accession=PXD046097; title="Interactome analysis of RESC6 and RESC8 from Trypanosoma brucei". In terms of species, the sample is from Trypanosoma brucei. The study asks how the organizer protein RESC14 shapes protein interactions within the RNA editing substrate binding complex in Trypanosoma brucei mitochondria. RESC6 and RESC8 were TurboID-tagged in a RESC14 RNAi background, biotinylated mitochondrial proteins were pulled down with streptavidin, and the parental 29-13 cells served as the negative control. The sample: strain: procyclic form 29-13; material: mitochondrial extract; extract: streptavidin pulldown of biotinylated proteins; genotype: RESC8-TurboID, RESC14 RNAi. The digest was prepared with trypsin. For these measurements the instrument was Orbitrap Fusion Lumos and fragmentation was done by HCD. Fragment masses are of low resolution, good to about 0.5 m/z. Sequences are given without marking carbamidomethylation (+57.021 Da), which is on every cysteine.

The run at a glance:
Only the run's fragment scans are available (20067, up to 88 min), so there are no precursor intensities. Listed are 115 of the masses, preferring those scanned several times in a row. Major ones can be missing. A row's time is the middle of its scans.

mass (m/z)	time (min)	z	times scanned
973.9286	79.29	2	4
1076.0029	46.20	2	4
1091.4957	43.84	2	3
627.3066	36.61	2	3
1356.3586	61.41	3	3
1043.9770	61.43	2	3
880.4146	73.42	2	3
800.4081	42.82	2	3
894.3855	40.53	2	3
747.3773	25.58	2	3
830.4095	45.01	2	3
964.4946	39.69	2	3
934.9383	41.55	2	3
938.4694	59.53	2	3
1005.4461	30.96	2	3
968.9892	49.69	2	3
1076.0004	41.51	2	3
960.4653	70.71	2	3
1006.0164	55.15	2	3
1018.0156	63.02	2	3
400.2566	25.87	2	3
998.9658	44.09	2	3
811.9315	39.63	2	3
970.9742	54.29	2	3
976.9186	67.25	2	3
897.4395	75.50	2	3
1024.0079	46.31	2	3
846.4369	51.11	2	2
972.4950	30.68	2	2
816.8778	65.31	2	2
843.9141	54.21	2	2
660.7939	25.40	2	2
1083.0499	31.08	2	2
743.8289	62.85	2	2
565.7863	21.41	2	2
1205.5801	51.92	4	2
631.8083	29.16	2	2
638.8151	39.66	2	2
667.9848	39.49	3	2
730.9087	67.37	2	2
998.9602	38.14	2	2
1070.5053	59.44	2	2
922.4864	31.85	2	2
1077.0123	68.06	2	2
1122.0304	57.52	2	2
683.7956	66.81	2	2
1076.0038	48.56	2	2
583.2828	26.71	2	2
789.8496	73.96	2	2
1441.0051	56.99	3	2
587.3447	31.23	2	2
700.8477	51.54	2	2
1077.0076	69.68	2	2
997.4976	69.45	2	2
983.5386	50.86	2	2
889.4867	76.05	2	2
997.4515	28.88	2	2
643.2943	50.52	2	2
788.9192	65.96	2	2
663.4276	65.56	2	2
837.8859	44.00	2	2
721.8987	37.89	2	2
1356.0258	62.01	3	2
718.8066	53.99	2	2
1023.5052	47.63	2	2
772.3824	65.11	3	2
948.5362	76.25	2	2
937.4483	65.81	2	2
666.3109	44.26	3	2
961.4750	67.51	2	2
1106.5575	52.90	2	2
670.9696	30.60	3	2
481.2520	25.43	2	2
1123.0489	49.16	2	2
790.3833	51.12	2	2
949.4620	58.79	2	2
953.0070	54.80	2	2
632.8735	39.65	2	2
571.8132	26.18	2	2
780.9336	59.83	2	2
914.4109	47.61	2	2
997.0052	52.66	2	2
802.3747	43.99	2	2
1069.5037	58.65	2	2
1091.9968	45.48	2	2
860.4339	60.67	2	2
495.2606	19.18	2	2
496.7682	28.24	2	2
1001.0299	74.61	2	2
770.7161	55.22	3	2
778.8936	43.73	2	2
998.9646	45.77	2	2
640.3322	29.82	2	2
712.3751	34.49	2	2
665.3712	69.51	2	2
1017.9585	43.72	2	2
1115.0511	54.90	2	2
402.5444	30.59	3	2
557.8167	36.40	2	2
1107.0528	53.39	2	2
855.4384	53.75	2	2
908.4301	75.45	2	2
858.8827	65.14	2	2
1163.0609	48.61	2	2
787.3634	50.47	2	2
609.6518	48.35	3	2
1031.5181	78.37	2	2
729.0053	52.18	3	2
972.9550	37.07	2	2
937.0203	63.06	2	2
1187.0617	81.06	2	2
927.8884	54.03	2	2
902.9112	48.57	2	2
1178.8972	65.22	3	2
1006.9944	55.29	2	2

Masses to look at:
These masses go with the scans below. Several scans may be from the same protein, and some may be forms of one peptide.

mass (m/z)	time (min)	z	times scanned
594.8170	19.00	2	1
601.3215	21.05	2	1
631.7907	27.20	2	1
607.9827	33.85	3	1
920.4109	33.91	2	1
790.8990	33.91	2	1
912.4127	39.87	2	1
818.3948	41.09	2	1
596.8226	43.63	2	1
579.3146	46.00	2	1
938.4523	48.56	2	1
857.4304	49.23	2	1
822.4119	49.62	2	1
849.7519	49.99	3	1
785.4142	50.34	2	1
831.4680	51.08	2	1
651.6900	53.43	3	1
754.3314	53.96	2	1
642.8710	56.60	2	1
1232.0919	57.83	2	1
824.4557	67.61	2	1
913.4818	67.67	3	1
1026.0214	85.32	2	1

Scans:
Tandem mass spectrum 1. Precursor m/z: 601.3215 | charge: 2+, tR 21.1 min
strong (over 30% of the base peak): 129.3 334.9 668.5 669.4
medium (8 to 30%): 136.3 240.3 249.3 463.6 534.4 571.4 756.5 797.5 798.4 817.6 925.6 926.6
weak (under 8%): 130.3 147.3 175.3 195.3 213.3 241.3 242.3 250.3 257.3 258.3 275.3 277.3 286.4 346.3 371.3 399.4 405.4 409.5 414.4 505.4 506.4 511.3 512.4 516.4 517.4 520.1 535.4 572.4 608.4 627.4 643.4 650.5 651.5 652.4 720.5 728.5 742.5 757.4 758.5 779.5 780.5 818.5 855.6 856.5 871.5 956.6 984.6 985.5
Best hit: YLKEPPQGNR
Confidence: secure, 99%
Protein: 3-methylcrotonyl-CoA carboxylase, putative (Tb08.10K10.840, Q57YQ4)
Labelled peaks:
y1 175.3
a2 249.3
b2 277.3
y5^2 286.4
y6^2 334.9
y3 346.3
y7^2 399.4
b3 405.4
y8^2 463.6
b4-H2O 516.4
b4 534.4
b4 M+1 535.4
y5 571.4
y5 M+1 572.4
y6-H2O 650.5
y6-NH3 651.5
y6-NH3 M+1 652.4
y6 668.5
y6 M+1 669.4
b6 728.5
y7-H2O 779.5
y7 797.5
y7 M+1 798.4
b7 856.5
y8 925.6
y8 M+1 926.6

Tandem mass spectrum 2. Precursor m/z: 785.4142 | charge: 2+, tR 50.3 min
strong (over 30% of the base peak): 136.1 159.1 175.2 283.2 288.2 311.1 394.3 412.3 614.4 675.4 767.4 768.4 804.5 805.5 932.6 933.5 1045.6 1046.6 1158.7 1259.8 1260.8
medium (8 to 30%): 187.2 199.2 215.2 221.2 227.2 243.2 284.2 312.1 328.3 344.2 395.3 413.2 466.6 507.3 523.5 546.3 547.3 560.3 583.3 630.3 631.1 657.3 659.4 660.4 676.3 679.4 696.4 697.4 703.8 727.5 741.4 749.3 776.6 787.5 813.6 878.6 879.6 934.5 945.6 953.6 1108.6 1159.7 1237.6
Best hit: YFTLLKEEEELR
Confidence: secure, 99%
Protein: Uncharacterized protein (Tb11.01.6740, Q381S5)
Labelled peaks:
y1 175.2
a2 283.2
y2 288.2
b2 311.1
b3-H2O 394.3
b3 412.3
b4-H2O 507.3
y8^2 523.5
y4 546.3
y10^2 630.3
y5-H2O 657.3
y5 675.4
y5 M+1 676.3
parent-H2O^2 776.6
y6-NH3 787.5
y6 804.5
b7-NH3 878.6
b7-NH3 M+1 879.6
y7 932.6
y7 M+1 933.5
y8 1045.6
y8 M+1 1046.6
y9 1158.7
y9 M+1 1159.7
y10 1259.8
y10 M+1 1260.8

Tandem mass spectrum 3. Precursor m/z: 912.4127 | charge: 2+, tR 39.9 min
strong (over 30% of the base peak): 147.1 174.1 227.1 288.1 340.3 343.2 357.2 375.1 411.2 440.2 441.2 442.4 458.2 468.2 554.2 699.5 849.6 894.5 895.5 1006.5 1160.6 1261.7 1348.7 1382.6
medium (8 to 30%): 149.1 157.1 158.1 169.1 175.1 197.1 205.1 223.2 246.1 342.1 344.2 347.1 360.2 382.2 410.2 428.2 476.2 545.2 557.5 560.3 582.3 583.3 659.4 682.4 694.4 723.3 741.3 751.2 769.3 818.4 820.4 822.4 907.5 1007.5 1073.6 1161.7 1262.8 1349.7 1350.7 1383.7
Best hit: [Acetyl]-MNSTSTSSYEHDVPVK
Confidence: secure, 99%
Protein: EF-hand domain-containing family member C2 (Tb05.26K5.190, Q57ZX1)
Labelled peaks:
y1 147.1
b1 174.1
y2 246.1
b2 288.1
y3 343.2
a3 347.1
b3-H2O 357.2
b3 375.1
y4 442.4
b4-H2O 458.2
b4 476.2
b5-H2O 545.2
y5 557.5
y6 694.4
a7 723.3
b8-H2O 820.4
y9 1073.6
y10 1160.6
y10 M+1 1161.7
y11 1261.7
y11 M+1 1262.8
y12 1348.7
y12 M+1 1349.7
b12 1382.6
b12 M+1 1383.7

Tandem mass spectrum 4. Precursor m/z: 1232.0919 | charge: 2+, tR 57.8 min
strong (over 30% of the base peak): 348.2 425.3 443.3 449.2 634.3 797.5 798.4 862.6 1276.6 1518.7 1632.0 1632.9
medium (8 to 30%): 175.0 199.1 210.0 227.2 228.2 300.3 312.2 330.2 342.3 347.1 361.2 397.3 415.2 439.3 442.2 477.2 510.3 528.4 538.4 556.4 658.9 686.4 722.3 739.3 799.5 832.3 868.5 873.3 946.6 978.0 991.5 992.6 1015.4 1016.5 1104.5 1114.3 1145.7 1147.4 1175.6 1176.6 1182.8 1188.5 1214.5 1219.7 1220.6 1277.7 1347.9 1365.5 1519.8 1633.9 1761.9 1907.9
Best hit: LIDTIFNQGNATCFAYGQTGSGK
Confidence: secure, 99%
Protein: Kinesin-like protein (Tb11.02.2970, Q385N8)
Labelled peaks:
a2 199.1
b2 227.2
y4-H2O 330.2
b3 342.3
y4 348.2
a4 415.2
b4-H2O 425.3
b4 443.3
y5 449.2
a5 528.4
b5-H2O 538.4
b5 556.4
y7 634.3
y8 797.5
y8 M+1 798.4
y9 868.5
y10 1015.4
y11 1175.6
y11 M+1 1176.6
y12 1276.6
y12 M+1 1277.7
y15 1518.7
y15 M+1 1519.8
y18 1907.9

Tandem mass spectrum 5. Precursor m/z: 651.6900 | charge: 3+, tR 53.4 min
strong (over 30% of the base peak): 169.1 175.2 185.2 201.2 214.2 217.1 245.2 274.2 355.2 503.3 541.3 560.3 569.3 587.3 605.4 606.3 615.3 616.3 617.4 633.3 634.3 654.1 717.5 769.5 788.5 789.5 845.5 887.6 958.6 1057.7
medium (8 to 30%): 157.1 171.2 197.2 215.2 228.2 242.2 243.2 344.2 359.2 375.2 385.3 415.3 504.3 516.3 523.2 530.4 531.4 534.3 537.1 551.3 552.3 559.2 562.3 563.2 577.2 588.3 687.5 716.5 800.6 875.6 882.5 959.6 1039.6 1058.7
Best hit: QLIEYPGLGHEVLTEVR
Confidence: secure, 99%
Protein: Monoglyceride lipase, putative (Tb08.6H23.290, Q57U43)
Labelled peaks:
y1-H2O 157.1
y1 175.2
a2 214.2
b2 242.2
y2 274.2
b3 355.2
y3-H2O or y10^3 385.3
y10^2 577.2
y11^2 605.4
y5 617.4
y12^2 654.1
y6 716.5
y7 845.5
y9 1039.6

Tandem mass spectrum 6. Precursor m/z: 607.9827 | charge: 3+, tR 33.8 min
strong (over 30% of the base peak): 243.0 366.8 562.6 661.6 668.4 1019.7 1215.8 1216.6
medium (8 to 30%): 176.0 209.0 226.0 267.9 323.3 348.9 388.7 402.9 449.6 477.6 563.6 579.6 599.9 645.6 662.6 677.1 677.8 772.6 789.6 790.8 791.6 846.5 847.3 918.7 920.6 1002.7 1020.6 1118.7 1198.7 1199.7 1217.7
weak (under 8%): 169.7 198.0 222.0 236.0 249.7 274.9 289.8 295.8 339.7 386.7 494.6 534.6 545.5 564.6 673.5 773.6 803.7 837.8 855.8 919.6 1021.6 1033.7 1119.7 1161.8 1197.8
Best hit: LQVEHPVTEQVCQVR
Confidence: secure, 99%
Protein: 3-methylcrotonyl-CoA carboxylase, putative (Tb08.10K10.840, Q57YQ4)
Labelled peaks:
b3-H2O 323.3
y4-NH3 545.5
y4 562.6
y4 M+1 563.6
y5 661.6
y5 M+1 662.6
y11^2 677.1
y6-NH3 772.6
y6-NH3 M+1 773.6
y6 789.6
y6 M+1 790.8
b7 803.7
y7 918.7
y7 M+1 919.6
y8-NH3 1002.7
y8 1019.7
y8 M+1 1020.6
b9 1033.7
y9 1118.7
y9 M+1 1119.7
b10 1161.8
y10-H2O 1197.8
y10-NH3 1198.7
y10-NH3 M+1 1199.7
y10 1215.8
y10 M+1 1216.6

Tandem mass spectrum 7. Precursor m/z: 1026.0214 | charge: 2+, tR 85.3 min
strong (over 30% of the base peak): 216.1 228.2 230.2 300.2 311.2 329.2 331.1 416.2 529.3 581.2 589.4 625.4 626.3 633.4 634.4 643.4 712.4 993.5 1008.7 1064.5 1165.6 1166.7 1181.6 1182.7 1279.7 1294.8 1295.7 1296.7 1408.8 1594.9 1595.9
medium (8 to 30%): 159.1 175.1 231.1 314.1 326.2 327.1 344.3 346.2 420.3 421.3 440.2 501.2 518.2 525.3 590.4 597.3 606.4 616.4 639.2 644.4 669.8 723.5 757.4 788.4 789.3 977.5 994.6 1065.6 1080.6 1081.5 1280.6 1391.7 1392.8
Best hit: unknown

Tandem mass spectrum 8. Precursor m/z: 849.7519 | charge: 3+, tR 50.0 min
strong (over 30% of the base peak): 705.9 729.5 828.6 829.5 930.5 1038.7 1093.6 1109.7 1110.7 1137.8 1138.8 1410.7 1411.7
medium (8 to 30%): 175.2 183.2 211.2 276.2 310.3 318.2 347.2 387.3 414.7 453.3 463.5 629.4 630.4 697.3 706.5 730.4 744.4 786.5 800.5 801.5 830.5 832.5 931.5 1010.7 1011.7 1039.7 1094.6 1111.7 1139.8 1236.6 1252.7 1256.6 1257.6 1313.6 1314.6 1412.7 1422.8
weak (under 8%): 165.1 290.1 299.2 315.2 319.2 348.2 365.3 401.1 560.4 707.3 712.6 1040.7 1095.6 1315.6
Best hit: RIMEAAGVPIVPGYYGEDQNPDR
Confidence: secure, 99%
Protein: 3-methylcrotonyl-CoA carboxylase, putative (Tb08.10K10.840, Q57YQ4)
Labelled peaks:
y1 175.2
y2 290.1
y5^2 315.2
b7^2 365.3
y3 387.3
b9^2 463.5
b11-H2O^2 560.4
y5 629.4
y5 M+1 630.4
y12^2 705.9
b7-NH3 712.6
b7 729.5
b7 M+1 730.4
y6 744.4
a8 or b15-H2O^2 800.5
b8 828.6
b8 M+1 829.5
y8 930.5
y8 M+1 931.5
a10 1010.7
b10 1038.7
b10 M+1 1039.7
y9 1093.6
y9 M+1 1094.6
b11 1137.8
b11 M+1 1138.8
y10 1256.6
y10 M+1 1257.6
y11 1313.6
y11 M+1 1314.6
y12 1410.7
y12 M+1 1411.7

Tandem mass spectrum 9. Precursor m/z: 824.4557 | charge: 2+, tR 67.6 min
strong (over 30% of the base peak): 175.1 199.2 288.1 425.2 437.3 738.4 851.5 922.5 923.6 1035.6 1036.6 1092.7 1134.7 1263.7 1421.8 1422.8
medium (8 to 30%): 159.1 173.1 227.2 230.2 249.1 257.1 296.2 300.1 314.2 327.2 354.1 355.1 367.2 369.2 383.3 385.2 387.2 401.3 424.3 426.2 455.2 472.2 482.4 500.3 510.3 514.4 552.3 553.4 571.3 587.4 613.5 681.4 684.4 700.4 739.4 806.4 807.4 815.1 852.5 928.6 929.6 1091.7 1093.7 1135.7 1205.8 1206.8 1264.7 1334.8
Best hit: LISAEVLAIGEDYVR
Confidence: secure, 99%
Protein: Fibronectin type-III domain-containing protein (Tb09.160.0650, Q38FX4)
Labelled peaks:
y1 175.1
a2 199.2
b2 227.2
b3-H2O 296.2
b3 314.2
b4-H2O 367.2
b4 385.2
y3 437.3
b5 514.4
y4 552.3
b6 613.5
y5 681.4
y6 738.4
y6 M+1 739.4
y7 851.5
y7 M+1 852.5
y8 922.5
y8 M+1 923.6
y9 1035.6
y9 M+1 1036.6
y10 1134.7
y10 M+1 1135.7
y11 1263.7
y11 M+1 1264.7
y12 1334.8
y13 1421.8
y13 M+1 1422.8

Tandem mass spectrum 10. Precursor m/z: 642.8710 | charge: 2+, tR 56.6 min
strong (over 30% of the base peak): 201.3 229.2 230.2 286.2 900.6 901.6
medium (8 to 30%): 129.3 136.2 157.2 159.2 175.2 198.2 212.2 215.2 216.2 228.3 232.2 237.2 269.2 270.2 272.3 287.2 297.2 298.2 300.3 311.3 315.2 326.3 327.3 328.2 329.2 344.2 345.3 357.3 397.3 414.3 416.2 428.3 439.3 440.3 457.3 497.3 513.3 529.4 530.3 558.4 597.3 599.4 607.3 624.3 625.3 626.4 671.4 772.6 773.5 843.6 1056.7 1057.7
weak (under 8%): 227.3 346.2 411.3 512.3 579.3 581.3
Best hit: DLGVGATINVLGR
Confidence: secure, 99%
Protein: EF-hand domain-containing family member C2 (Tb05.26K5.190, Q57ZX1)
Labelled peaks:
y1-H2O 157.2
y1 175.2
a2 201.3
y2-NH3 215.2
b2 229.2
y2 232.2
b3 286.2
y3 345.3
a4 357.3
a5 414.3
b6 513.3
y5 558.4
y6 671.4
y7 772.6
y7 M+1 773.5
y8 843.6
y9 900.6
y9 M+1 901.6
y11 1056.7
y11 M+1 1057.7

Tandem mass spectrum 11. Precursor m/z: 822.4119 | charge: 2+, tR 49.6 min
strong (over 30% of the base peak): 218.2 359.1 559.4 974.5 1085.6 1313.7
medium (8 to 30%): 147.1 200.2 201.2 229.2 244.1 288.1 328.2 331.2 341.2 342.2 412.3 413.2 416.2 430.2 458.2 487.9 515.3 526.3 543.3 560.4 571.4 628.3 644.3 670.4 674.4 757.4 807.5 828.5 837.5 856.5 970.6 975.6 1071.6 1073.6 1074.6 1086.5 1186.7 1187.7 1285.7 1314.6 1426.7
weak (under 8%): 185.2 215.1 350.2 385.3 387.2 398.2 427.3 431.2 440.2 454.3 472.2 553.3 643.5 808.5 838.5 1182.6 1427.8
Best hit: AGDDVLVHYDPMIAK
Confidence: secure, 99%
Protein: 3-methylcrotonyl-CoA carboxylase, putative (Tb08.10K10.840, Q57YQ4)
Labelled peaks:
y1 147.1
y2-H2O 200.2
y2 218.2
b3 244.1
y3 or a4 331.2
b4-H2O 341.2
b4 359.1
a5 430.2
b5-H2O 440.2
b5 458.2
y8^2 487.9
a6 or b10^2 543.3
b6-H2O 553.3
y5 559.4
y5 M+1 560.4
b6 571.4
y11^2 643.5
b7 670.4
y6 674.4
b8 807.5
b8 M+1 808.5
y7 837.5
y7 M+1 838.5
b9 970.6
y8 974.5
y8 M+1 975.6
y9 1073.6
y9 M+1 1074.6
b10 1085.6
b10 M+1 1086.5
b11 1182.6
y10 1186.7
y10 M+1 1187.7
y11 1285.7
b12 1313.7
b12 M+1 1314.6
b13 1426.7
b13 M+1 1427.8

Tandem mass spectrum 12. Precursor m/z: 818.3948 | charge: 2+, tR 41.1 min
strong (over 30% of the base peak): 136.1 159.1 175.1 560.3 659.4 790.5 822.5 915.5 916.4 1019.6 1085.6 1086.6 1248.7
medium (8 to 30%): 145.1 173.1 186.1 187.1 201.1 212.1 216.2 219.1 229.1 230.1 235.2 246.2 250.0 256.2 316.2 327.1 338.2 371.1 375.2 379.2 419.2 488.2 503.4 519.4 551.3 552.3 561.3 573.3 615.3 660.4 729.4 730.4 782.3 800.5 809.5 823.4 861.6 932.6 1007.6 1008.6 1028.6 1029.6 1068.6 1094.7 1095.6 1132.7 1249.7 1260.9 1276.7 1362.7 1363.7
Best hit: ATTNYGIVSNNYYR
Confidence: secure, 99%
Protein: EF-hand domain-containing family member C2 (Tb05.26K5.190, Q57ZX1)
Labelled peaks:
immonium Y 136.1
a2 145.1
b2 173.1
y1 175.1
a3 246.2
b3-H2O 256.2
y2 338.2
b4-NH3 371.1
b5 551.3
y4 615.3
y5 729.4
parent-H2O^2 809.5
y7 915.5
y7 M+1 916.4
y8 1028.6
y8 M+1 1029.6
y9-NH3 1068.6
y9 1085.6
y9 M+1 1086.6
y10 1248.7
y10 M+1 1249.7
y11 1362.7
y11 M+1 1363.7

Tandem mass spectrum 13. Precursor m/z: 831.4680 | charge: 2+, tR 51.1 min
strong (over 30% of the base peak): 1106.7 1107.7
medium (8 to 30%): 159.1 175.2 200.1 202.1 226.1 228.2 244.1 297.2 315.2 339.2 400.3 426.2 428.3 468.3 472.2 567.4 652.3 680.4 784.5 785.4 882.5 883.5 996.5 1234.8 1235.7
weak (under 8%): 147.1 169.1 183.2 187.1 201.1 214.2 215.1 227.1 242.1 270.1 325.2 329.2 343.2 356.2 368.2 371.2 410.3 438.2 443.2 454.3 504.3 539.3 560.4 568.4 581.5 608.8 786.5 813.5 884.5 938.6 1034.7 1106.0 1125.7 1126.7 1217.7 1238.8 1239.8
Best hit: ISNLQPATTYIVSVR
Confidence: probable, 90%
Protein: Fibronectin type-III domain-containing protein (Tb09.160.0650, Q38FX4)
Labelled peaks:
y1 175.2
b2-H2O 183.2
b2 201.1
b3-H2O 297.2
b3 315.2
y3-H2O 343.2
a4 400.3
b4-H2O 410.3
b4 428.3
y4-NH3 443.2
b5-NH3 539.3
y8 938.6
y10 1106.7
y10 M+1 1107.7
y11-NH3 1217.7
y11 1234.8
y11 M+1 1235.7

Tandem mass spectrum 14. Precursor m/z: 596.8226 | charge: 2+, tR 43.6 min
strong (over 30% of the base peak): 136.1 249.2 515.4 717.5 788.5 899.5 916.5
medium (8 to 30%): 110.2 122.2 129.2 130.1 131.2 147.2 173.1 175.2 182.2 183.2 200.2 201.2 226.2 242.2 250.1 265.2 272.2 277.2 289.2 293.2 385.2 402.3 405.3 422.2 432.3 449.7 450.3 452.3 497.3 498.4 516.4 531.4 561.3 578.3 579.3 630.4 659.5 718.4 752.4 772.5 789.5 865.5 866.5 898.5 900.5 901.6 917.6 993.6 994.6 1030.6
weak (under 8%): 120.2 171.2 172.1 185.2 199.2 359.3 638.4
Best hit: YLQASDIINR
Confidence: secure, 99%
Protein: Mitochondrial import inner membrane translocase subunit (Tb07.22O10.130, Q57XQ4)
Labelled peaks:
y1 175.2
a2 249.2
y2-NH3 272.2
b2 277.2
y2 289.2
y6^2 359.3
y3 402.3
b3 405.3
y4-H2O 497.3
y4-NH3 498.4
y4 515.4
y4 M+1 516.4
y5 630.4
y6 717.5
y6 M+1 718.4
y7 788.5
y7 M+1 789.5
y8-H2O 898.5
y8-NH3 899.5
y8-NH3 M+1 900.5
y8 916.5
y8 M+1 917.6

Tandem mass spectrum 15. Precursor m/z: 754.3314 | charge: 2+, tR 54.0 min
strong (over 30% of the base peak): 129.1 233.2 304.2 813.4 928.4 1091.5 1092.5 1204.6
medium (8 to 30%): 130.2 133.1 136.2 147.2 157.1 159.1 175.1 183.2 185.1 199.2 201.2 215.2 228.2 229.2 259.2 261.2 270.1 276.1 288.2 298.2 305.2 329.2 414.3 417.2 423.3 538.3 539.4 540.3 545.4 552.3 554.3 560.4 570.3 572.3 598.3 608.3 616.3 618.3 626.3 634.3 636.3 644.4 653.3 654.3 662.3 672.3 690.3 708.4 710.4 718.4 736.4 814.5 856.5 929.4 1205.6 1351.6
Best hit: GVFLYDCDDFTR
Confidence: secure, 99%
Protein: EF-hand domain-containing family member C2 (Tb05.26K5.190, Q57ZX1)
Labelled peaks:
a2 129.1
immonium Y 136.2
b2 157.1
y1 175.1
y2-NH3 259.2
y2 or a3 276.1
b3 304.2
b4 417.2
y3 423.3
y4 538.3
y4 M+1 539.4
y5-NH3 636.3
y5 653.3
y5 M+1 654.3
y6 813.4
y6 M+1 814.5
y7 928.4
y7 M+1 929.4
y8 1091.5
y8 M+1 1092.5
y9 1204.6
y9 M+1 1205.6
y10 1351.6

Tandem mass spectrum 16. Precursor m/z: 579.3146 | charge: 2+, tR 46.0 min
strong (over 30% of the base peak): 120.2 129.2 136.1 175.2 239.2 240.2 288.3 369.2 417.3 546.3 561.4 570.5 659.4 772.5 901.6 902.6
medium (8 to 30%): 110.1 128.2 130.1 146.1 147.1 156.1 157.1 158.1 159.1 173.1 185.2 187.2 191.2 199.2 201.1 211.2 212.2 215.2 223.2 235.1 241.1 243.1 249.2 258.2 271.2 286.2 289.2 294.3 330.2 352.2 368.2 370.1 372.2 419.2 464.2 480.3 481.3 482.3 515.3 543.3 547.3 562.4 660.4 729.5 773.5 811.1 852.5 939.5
Best hit: QQELLEEIR
Confidence: secure, 99%
Protein: Uncharacterized protein (Tb11.02.0980, Q386G2)
Labelled peaks:
y1-H2O 157.1
y1 175.2
b2-H2O 239.2
b2-NH3 240.2
y2-NH3 271.2
y2 288.3
y5^2 330.2
b3-H2O 368.2
b3-NH3 369.2
b3-NH3 M+1 370.1
y3 417.3
b4-H2O 481.3
y8^2 515.3
y4 546.3
y4 M+1 547.3
parent-H2O^2 570.5
y5 659.4
y5 M+1 660.4
y6 772.5
y6 M+1 773.5
b7-H2O 852.5
y7 901.6
y7 M+1 902.6

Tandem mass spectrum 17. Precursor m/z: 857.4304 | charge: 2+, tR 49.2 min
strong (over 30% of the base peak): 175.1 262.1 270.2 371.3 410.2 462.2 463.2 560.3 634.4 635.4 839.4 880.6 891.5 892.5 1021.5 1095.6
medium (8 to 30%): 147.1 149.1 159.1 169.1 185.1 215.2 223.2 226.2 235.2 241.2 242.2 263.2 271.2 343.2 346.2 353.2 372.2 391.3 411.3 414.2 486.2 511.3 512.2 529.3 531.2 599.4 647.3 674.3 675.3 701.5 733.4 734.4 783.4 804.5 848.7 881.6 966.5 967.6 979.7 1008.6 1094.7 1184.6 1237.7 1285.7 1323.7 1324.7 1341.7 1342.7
Best hit: ATAFNDDVPALISSHR
Confidence: probable, 85%
Not ruled out: something else (outside chance, 15%)
Protein: Uncharacterized protein (Tb11.02.0980, Q386G2)
Labelled peaks:
y1 175.1
b3-H2O 226.2
b4 391.3
y4 486.2
y5 599.4
y7 783.4
parent-H2O^2 848.7
y8 880.6
y8 M+1 881.6
y9 979.7
y10 1094.7
y12 1323.7

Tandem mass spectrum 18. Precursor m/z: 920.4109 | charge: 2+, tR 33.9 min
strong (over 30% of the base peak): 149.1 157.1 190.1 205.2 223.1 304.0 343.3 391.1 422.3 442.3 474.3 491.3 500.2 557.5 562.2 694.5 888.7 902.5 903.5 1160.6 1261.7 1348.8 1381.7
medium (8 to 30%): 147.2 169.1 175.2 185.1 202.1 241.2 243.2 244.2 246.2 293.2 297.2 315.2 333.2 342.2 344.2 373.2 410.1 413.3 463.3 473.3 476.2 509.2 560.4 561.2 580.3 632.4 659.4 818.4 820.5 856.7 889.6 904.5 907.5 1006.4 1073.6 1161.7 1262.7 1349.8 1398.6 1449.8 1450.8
Compared with scan 3, the neutral mass is about 16.00 Da heavier. Recurring here: that scan's y3, y4, y5, y6, y9, y10, y11 and y12. Shifted by that mass: scan 3's b1 to 190.1, b2 to 304.0, b3 to 391.1, b12 to 1398.6.
Best hit: [Acetyl]-M[Oxidation]NSTSTSSYEHDVPVK
Confidence: secure, 99%
Protein: EF-hand domain-containing family member C2 (Tb05.26K5.190, Q57ZX1)
Labelled peaks:
y1 147.2
b1 190.1
y2 246.2
b2 304.0
y3 343.3
b3-H2O 373.2
b3 391.1
y4 442.3
b4-H2O 474.3
y5 557.5
b5-NH3 562.2
y6 694.5
y9 1073.6
y10 1160.6
y10 M+1 1161.7
y11 1261.7
y11 M+1 1262.7
y12 1348.8
y12 M+1 1349.8
b12 1398.6
y13 1449.8
y13 M+1 1450.8

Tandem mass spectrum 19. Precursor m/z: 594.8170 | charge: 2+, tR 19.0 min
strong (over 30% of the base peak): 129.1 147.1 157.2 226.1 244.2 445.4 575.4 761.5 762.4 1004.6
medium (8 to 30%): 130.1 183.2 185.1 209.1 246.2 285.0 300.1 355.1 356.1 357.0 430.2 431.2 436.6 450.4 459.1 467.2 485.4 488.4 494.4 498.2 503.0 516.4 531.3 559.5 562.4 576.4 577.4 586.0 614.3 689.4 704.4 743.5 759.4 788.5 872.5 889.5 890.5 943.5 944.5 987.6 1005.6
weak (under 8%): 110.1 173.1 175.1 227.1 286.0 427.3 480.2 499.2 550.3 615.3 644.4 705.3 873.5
Best hit: ALDKGESGGGAVK
Confidence: secure, 99%
Protein: Mitochondrial import inner membrane translocase subunit (Tb07.22O10.130, Q57XQ4)
Labelled peaks:
y1-H2O 129.1
y1 147.1
a2 157.2
b2 185.1
y2 246.2
b3 300.1
y5 431.2
y10^2 445.4
b5-H2O 467.2
b5 485.4
y6 488.4
y11^2 503.0
y12-H2O^2 550.3
y12^2 559.5
y7 575.4
y7 M+1 576.4
parent-H2O^2 586.0
b6 614.3
y8 704.4
y8 M+1 705.3
y9-H2O 743.5
y9 761.5
y9 M+1 762.4
b10 872.5
b10 M+1 873.5
y10 889.5
y10 M+1 890.5
b11 943.5
b11 M+1 944.5
y11 1004.6
y11 M+1 1005.6

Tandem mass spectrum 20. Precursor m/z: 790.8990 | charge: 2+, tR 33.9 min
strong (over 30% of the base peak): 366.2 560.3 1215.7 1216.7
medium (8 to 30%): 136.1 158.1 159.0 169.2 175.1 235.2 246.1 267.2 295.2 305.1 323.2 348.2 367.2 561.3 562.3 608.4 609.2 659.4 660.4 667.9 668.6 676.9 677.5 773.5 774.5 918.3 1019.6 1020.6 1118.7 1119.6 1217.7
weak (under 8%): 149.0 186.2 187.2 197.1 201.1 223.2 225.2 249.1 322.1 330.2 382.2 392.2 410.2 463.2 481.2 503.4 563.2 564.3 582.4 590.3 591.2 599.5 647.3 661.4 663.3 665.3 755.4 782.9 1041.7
Against scan 6, this peptide measures about 241.14 Da lighter. The peaks in common include that scan's y5, y7, y9, y10 and y11^2.
Best hit: VEHPVTEQVCQVR
Confidence: secure, 99%
Protein: 3-methylcrotonyl-CoA carboxylase, putative (Tb08.10K10.840, Q57YQ4)
Labelled peaks:
y1-NH3 158.1
y1 175.1
a2 201.1
b3-H2O 348.2
b3 366.2
b3 M+1 367.2
b4 463.2
y4 or b5 562.3
y10-H2O^2 599.5
y10^2 608.4
y5 661.4
b6 663.3
y11-H2O^2 667.9
y11^2 676.9
y7 918.3
y8 or b9 1019.6
y9 1118.7
y10 1215.7
y10 M+1 1216.7

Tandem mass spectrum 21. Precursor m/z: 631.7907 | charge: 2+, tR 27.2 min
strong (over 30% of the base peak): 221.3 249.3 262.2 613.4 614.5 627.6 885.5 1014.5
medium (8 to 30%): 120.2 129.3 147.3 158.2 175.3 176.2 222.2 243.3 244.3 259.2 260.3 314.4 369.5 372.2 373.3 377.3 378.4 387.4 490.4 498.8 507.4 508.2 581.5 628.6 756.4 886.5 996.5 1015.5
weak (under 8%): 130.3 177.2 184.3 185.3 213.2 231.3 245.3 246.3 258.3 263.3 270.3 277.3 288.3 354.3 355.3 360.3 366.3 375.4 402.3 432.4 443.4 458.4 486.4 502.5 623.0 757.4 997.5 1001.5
Best hit: TFEEEHLDSR
Confidence: secure, 99%
Protein: Uncharacterized protein (Tb11.01.6740, Q381S5)
Labelled peaks:
immonium F 120.2
y1-NH3 158.2
y1 175.3
a2 221.3
b2-H2O 231.3
b2 249.3
y2 262.2
y5^2 314.4
y3 377.3
b6^2 387.4
y7^2 443.4
y4 490.4
y8-H2O^2 498.8
b4 507.4
y8^2 508.2
y9^2 581.5
parent-H2O^2 623.0
y5 627.6
y5 M+1 628.6
y6 756.4
y6 M+1 757.4
y7 885.5
y8-H2O 996.5
b8 1001.5
y8 1014.5
y8 M+1 1015.5

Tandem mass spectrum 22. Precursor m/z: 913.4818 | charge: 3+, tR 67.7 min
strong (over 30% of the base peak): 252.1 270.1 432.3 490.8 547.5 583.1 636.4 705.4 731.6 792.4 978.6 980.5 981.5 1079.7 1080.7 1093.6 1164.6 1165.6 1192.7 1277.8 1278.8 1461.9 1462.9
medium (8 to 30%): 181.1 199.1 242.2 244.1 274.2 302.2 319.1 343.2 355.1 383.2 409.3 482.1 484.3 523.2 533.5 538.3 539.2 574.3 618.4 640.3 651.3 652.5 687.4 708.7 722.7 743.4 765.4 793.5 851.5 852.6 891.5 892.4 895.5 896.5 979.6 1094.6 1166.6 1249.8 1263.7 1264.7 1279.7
Best hit: NEAAHIGGTEIALPTALTSVSSSVLGDK
Confidence: secure, 99%
Protein: Uncharacterized protein (Tb11.02.0980, Q386G2)
Labelled peaks:
b2 244.1
y3-NH3 302.2
y3 319.1
y4 432.3
b10^2 490.8
b5 523.2
b11^2 547.5
b12^2 583.1
y6 618.4
b6 636.4
y7-H2O 687.4
y7 705.4
y15-H2O^2 722.7
y15^2 731.6
y8 792.4
y8 M+1 793.5
b9 851.5
y9 891.5
y9 M+1 892.4
y10 978.6
y10 M+1 979.6
b10 980.5
b10 M+1 981.5
y11 1079.7
y11 M+1 1080.7
b11 1093.6
b11 M+1 1094.6
b12 1164.6
b12 M+1 1165.6
y12 1192.7
y13 1263.7
b13 1277.8
b13 M+1 1278.8
y15 1461.9
y15 M+1 1462.9

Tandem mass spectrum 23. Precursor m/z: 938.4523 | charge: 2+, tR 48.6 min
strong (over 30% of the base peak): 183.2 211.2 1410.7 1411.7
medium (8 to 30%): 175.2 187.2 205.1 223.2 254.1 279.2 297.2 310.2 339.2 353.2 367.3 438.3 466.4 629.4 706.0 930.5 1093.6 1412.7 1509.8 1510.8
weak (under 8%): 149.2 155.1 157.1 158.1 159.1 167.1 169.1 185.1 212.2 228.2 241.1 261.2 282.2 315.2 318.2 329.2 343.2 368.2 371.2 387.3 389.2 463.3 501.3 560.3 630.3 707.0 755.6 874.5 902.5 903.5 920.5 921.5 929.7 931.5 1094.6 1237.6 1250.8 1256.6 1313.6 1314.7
Relative to scan 8, the neutral mass is about 671.34 Da lighter. Recurring here: that scan's y3, y5, y8, y9, y10, y11, y12 and y12^2. Shifted by that mass: that scan's b10 to 367.3 (b4 here), b11 to 466.4 (b5 here).
Best hit: GVPIVPGYYGEDQNPDR
Confidence: secure, 99%
Protein: 3-methylcrotonyl-CoA carboxylase, putative (Tb08.10K10.840, Q57YQ4)
Labelled peaks:
y1-NH3 158.1
y1 175.2
b3 254.1
a4 339.2
b4 367.3
b4 M+1 368.2
y3 387.3
a5 438.3
b5 466.4
y4 501.3
y5 629.4
y5 M+1 630.3
y12^2 706.0
y8 930.5
y8 M+1 931.5
y9 1093.6
y9 M+1 1094.6
y10 1256.6
y11 1313.6
y11 M+1 1314.7
y12 1410.7
y12 M+1 1411.7
y13 1509.8
y13 M+1 1510.8

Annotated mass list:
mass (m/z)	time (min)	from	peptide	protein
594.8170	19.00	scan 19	ALDKGESGGGAVK	Tb07.22O10.130
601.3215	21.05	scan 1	YLKEPPQGNR	Tb08.10K10.840
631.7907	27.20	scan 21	TFEEEHLDSR	Uncharacterized protein (Q381S5)
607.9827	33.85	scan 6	LQVEHPVTEQVCQVR	Tb08.10K10.840
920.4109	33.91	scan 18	[Acetyl]-M[Oxidation]NSTSTSSYEHDVPVK	Tb05.26K5.190
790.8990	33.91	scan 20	VEHPVTEQVCQVR	Tb08.10K10.840
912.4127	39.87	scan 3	[Acetyl]-MNSTSTSSYEHDVPVK	Tb05.26K5.190
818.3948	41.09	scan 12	ATTNYGIVSNNYYR	Tb05.26K5.190
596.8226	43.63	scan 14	YLQASDIINR	Tb07.22O10.130
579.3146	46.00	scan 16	QQELLEEIR	Uncharacterized protein (Q386G2)
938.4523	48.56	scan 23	GVPIVPGYYGEDQNPDR	Tb08.10K10.840
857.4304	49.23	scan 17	ATAFNDDVPALISSHR	Uncharacterized protein (Q386G2)
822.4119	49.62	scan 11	AGDDVLVHYDPMIAK	Tb08.10K10.840
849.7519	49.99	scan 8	RIMEAAGVPIVPGYYGEDQNPDR	Tb08.10K10.840
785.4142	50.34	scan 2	YFTLLKEEEELR	Uncharacterized protein (Q381S5)
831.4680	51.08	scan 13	ISNLQPATTYIVSVR	Fibronectin type-III domain-containing protein (Q38FX4)
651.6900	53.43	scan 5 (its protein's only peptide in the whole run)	QLIEYPGLGHEVLTEVR	Tb08.6H23.290 (rests on one peptide)
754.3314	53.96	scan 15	GVFLYDCDDFTR	Tb05.26K5.190
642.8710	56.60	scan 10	DLGVGATINVLGR	Tb05.26K5.190
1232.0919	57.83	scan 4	LIDTIFNQGNATCFAYGQTGSGK	Kinesin-like protein (Q385N8)
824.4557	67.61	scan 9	LISAEVLAIGEDYVR	Fibronectin type-III domain-containing protein (Q38FX4)
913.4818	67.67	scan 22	NEAAHIGGTEIALPTALTSVSSSVLGDK	Uncharacterized protein (Q386G2)
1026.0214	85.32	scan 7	unassigned	-

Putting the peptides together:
- Scans 1, 6, 8, 11, 20 and 23: 6 peptides of 3-methylcrotonyl-CoA carboxylase, putative (Tb08.10K10.840, Q57YQ4). These scans cover residues 131-153, 304-318, 373-382 and 395-409 of its 678 residues.
- Scans 2 and 21: 2 peptides of Uncharacterized protein (Tb11.01.6740, Q381S5). These scans cover residues 116-127 and 209-218 of its 1172 residues.
- Scans 3, 10, 12, 15 and 18: 4 peptides of EF-hand domain-containing family member C2 (Tb05.26K5.190, Q57ZX1). These scans cover residues 1-16, 242-255 and 361-385 of its 779 residues.
- Scans 9 and 13: 2 peptides of Fibronectin type-III domain-containing protein (Tb09.160.0650, Q38FX4). These scans cover residues 583-597 and 3041-3055 of its 4479 residues.
- Scans 14 and 19: 2 peptides of Mitochondrial import inner membrane translocase subunit (Tb07.22O10.130, Q57XQ4). These scans cover residues 51-73 of its 78 residues.
- Scans 16, 17 and 22: 3 peptides of Uncharacterized protein (Tb11.02.0980, Q386G2). These scans cover residues 27-42, 385-412 and 500-508 of its 798 residues.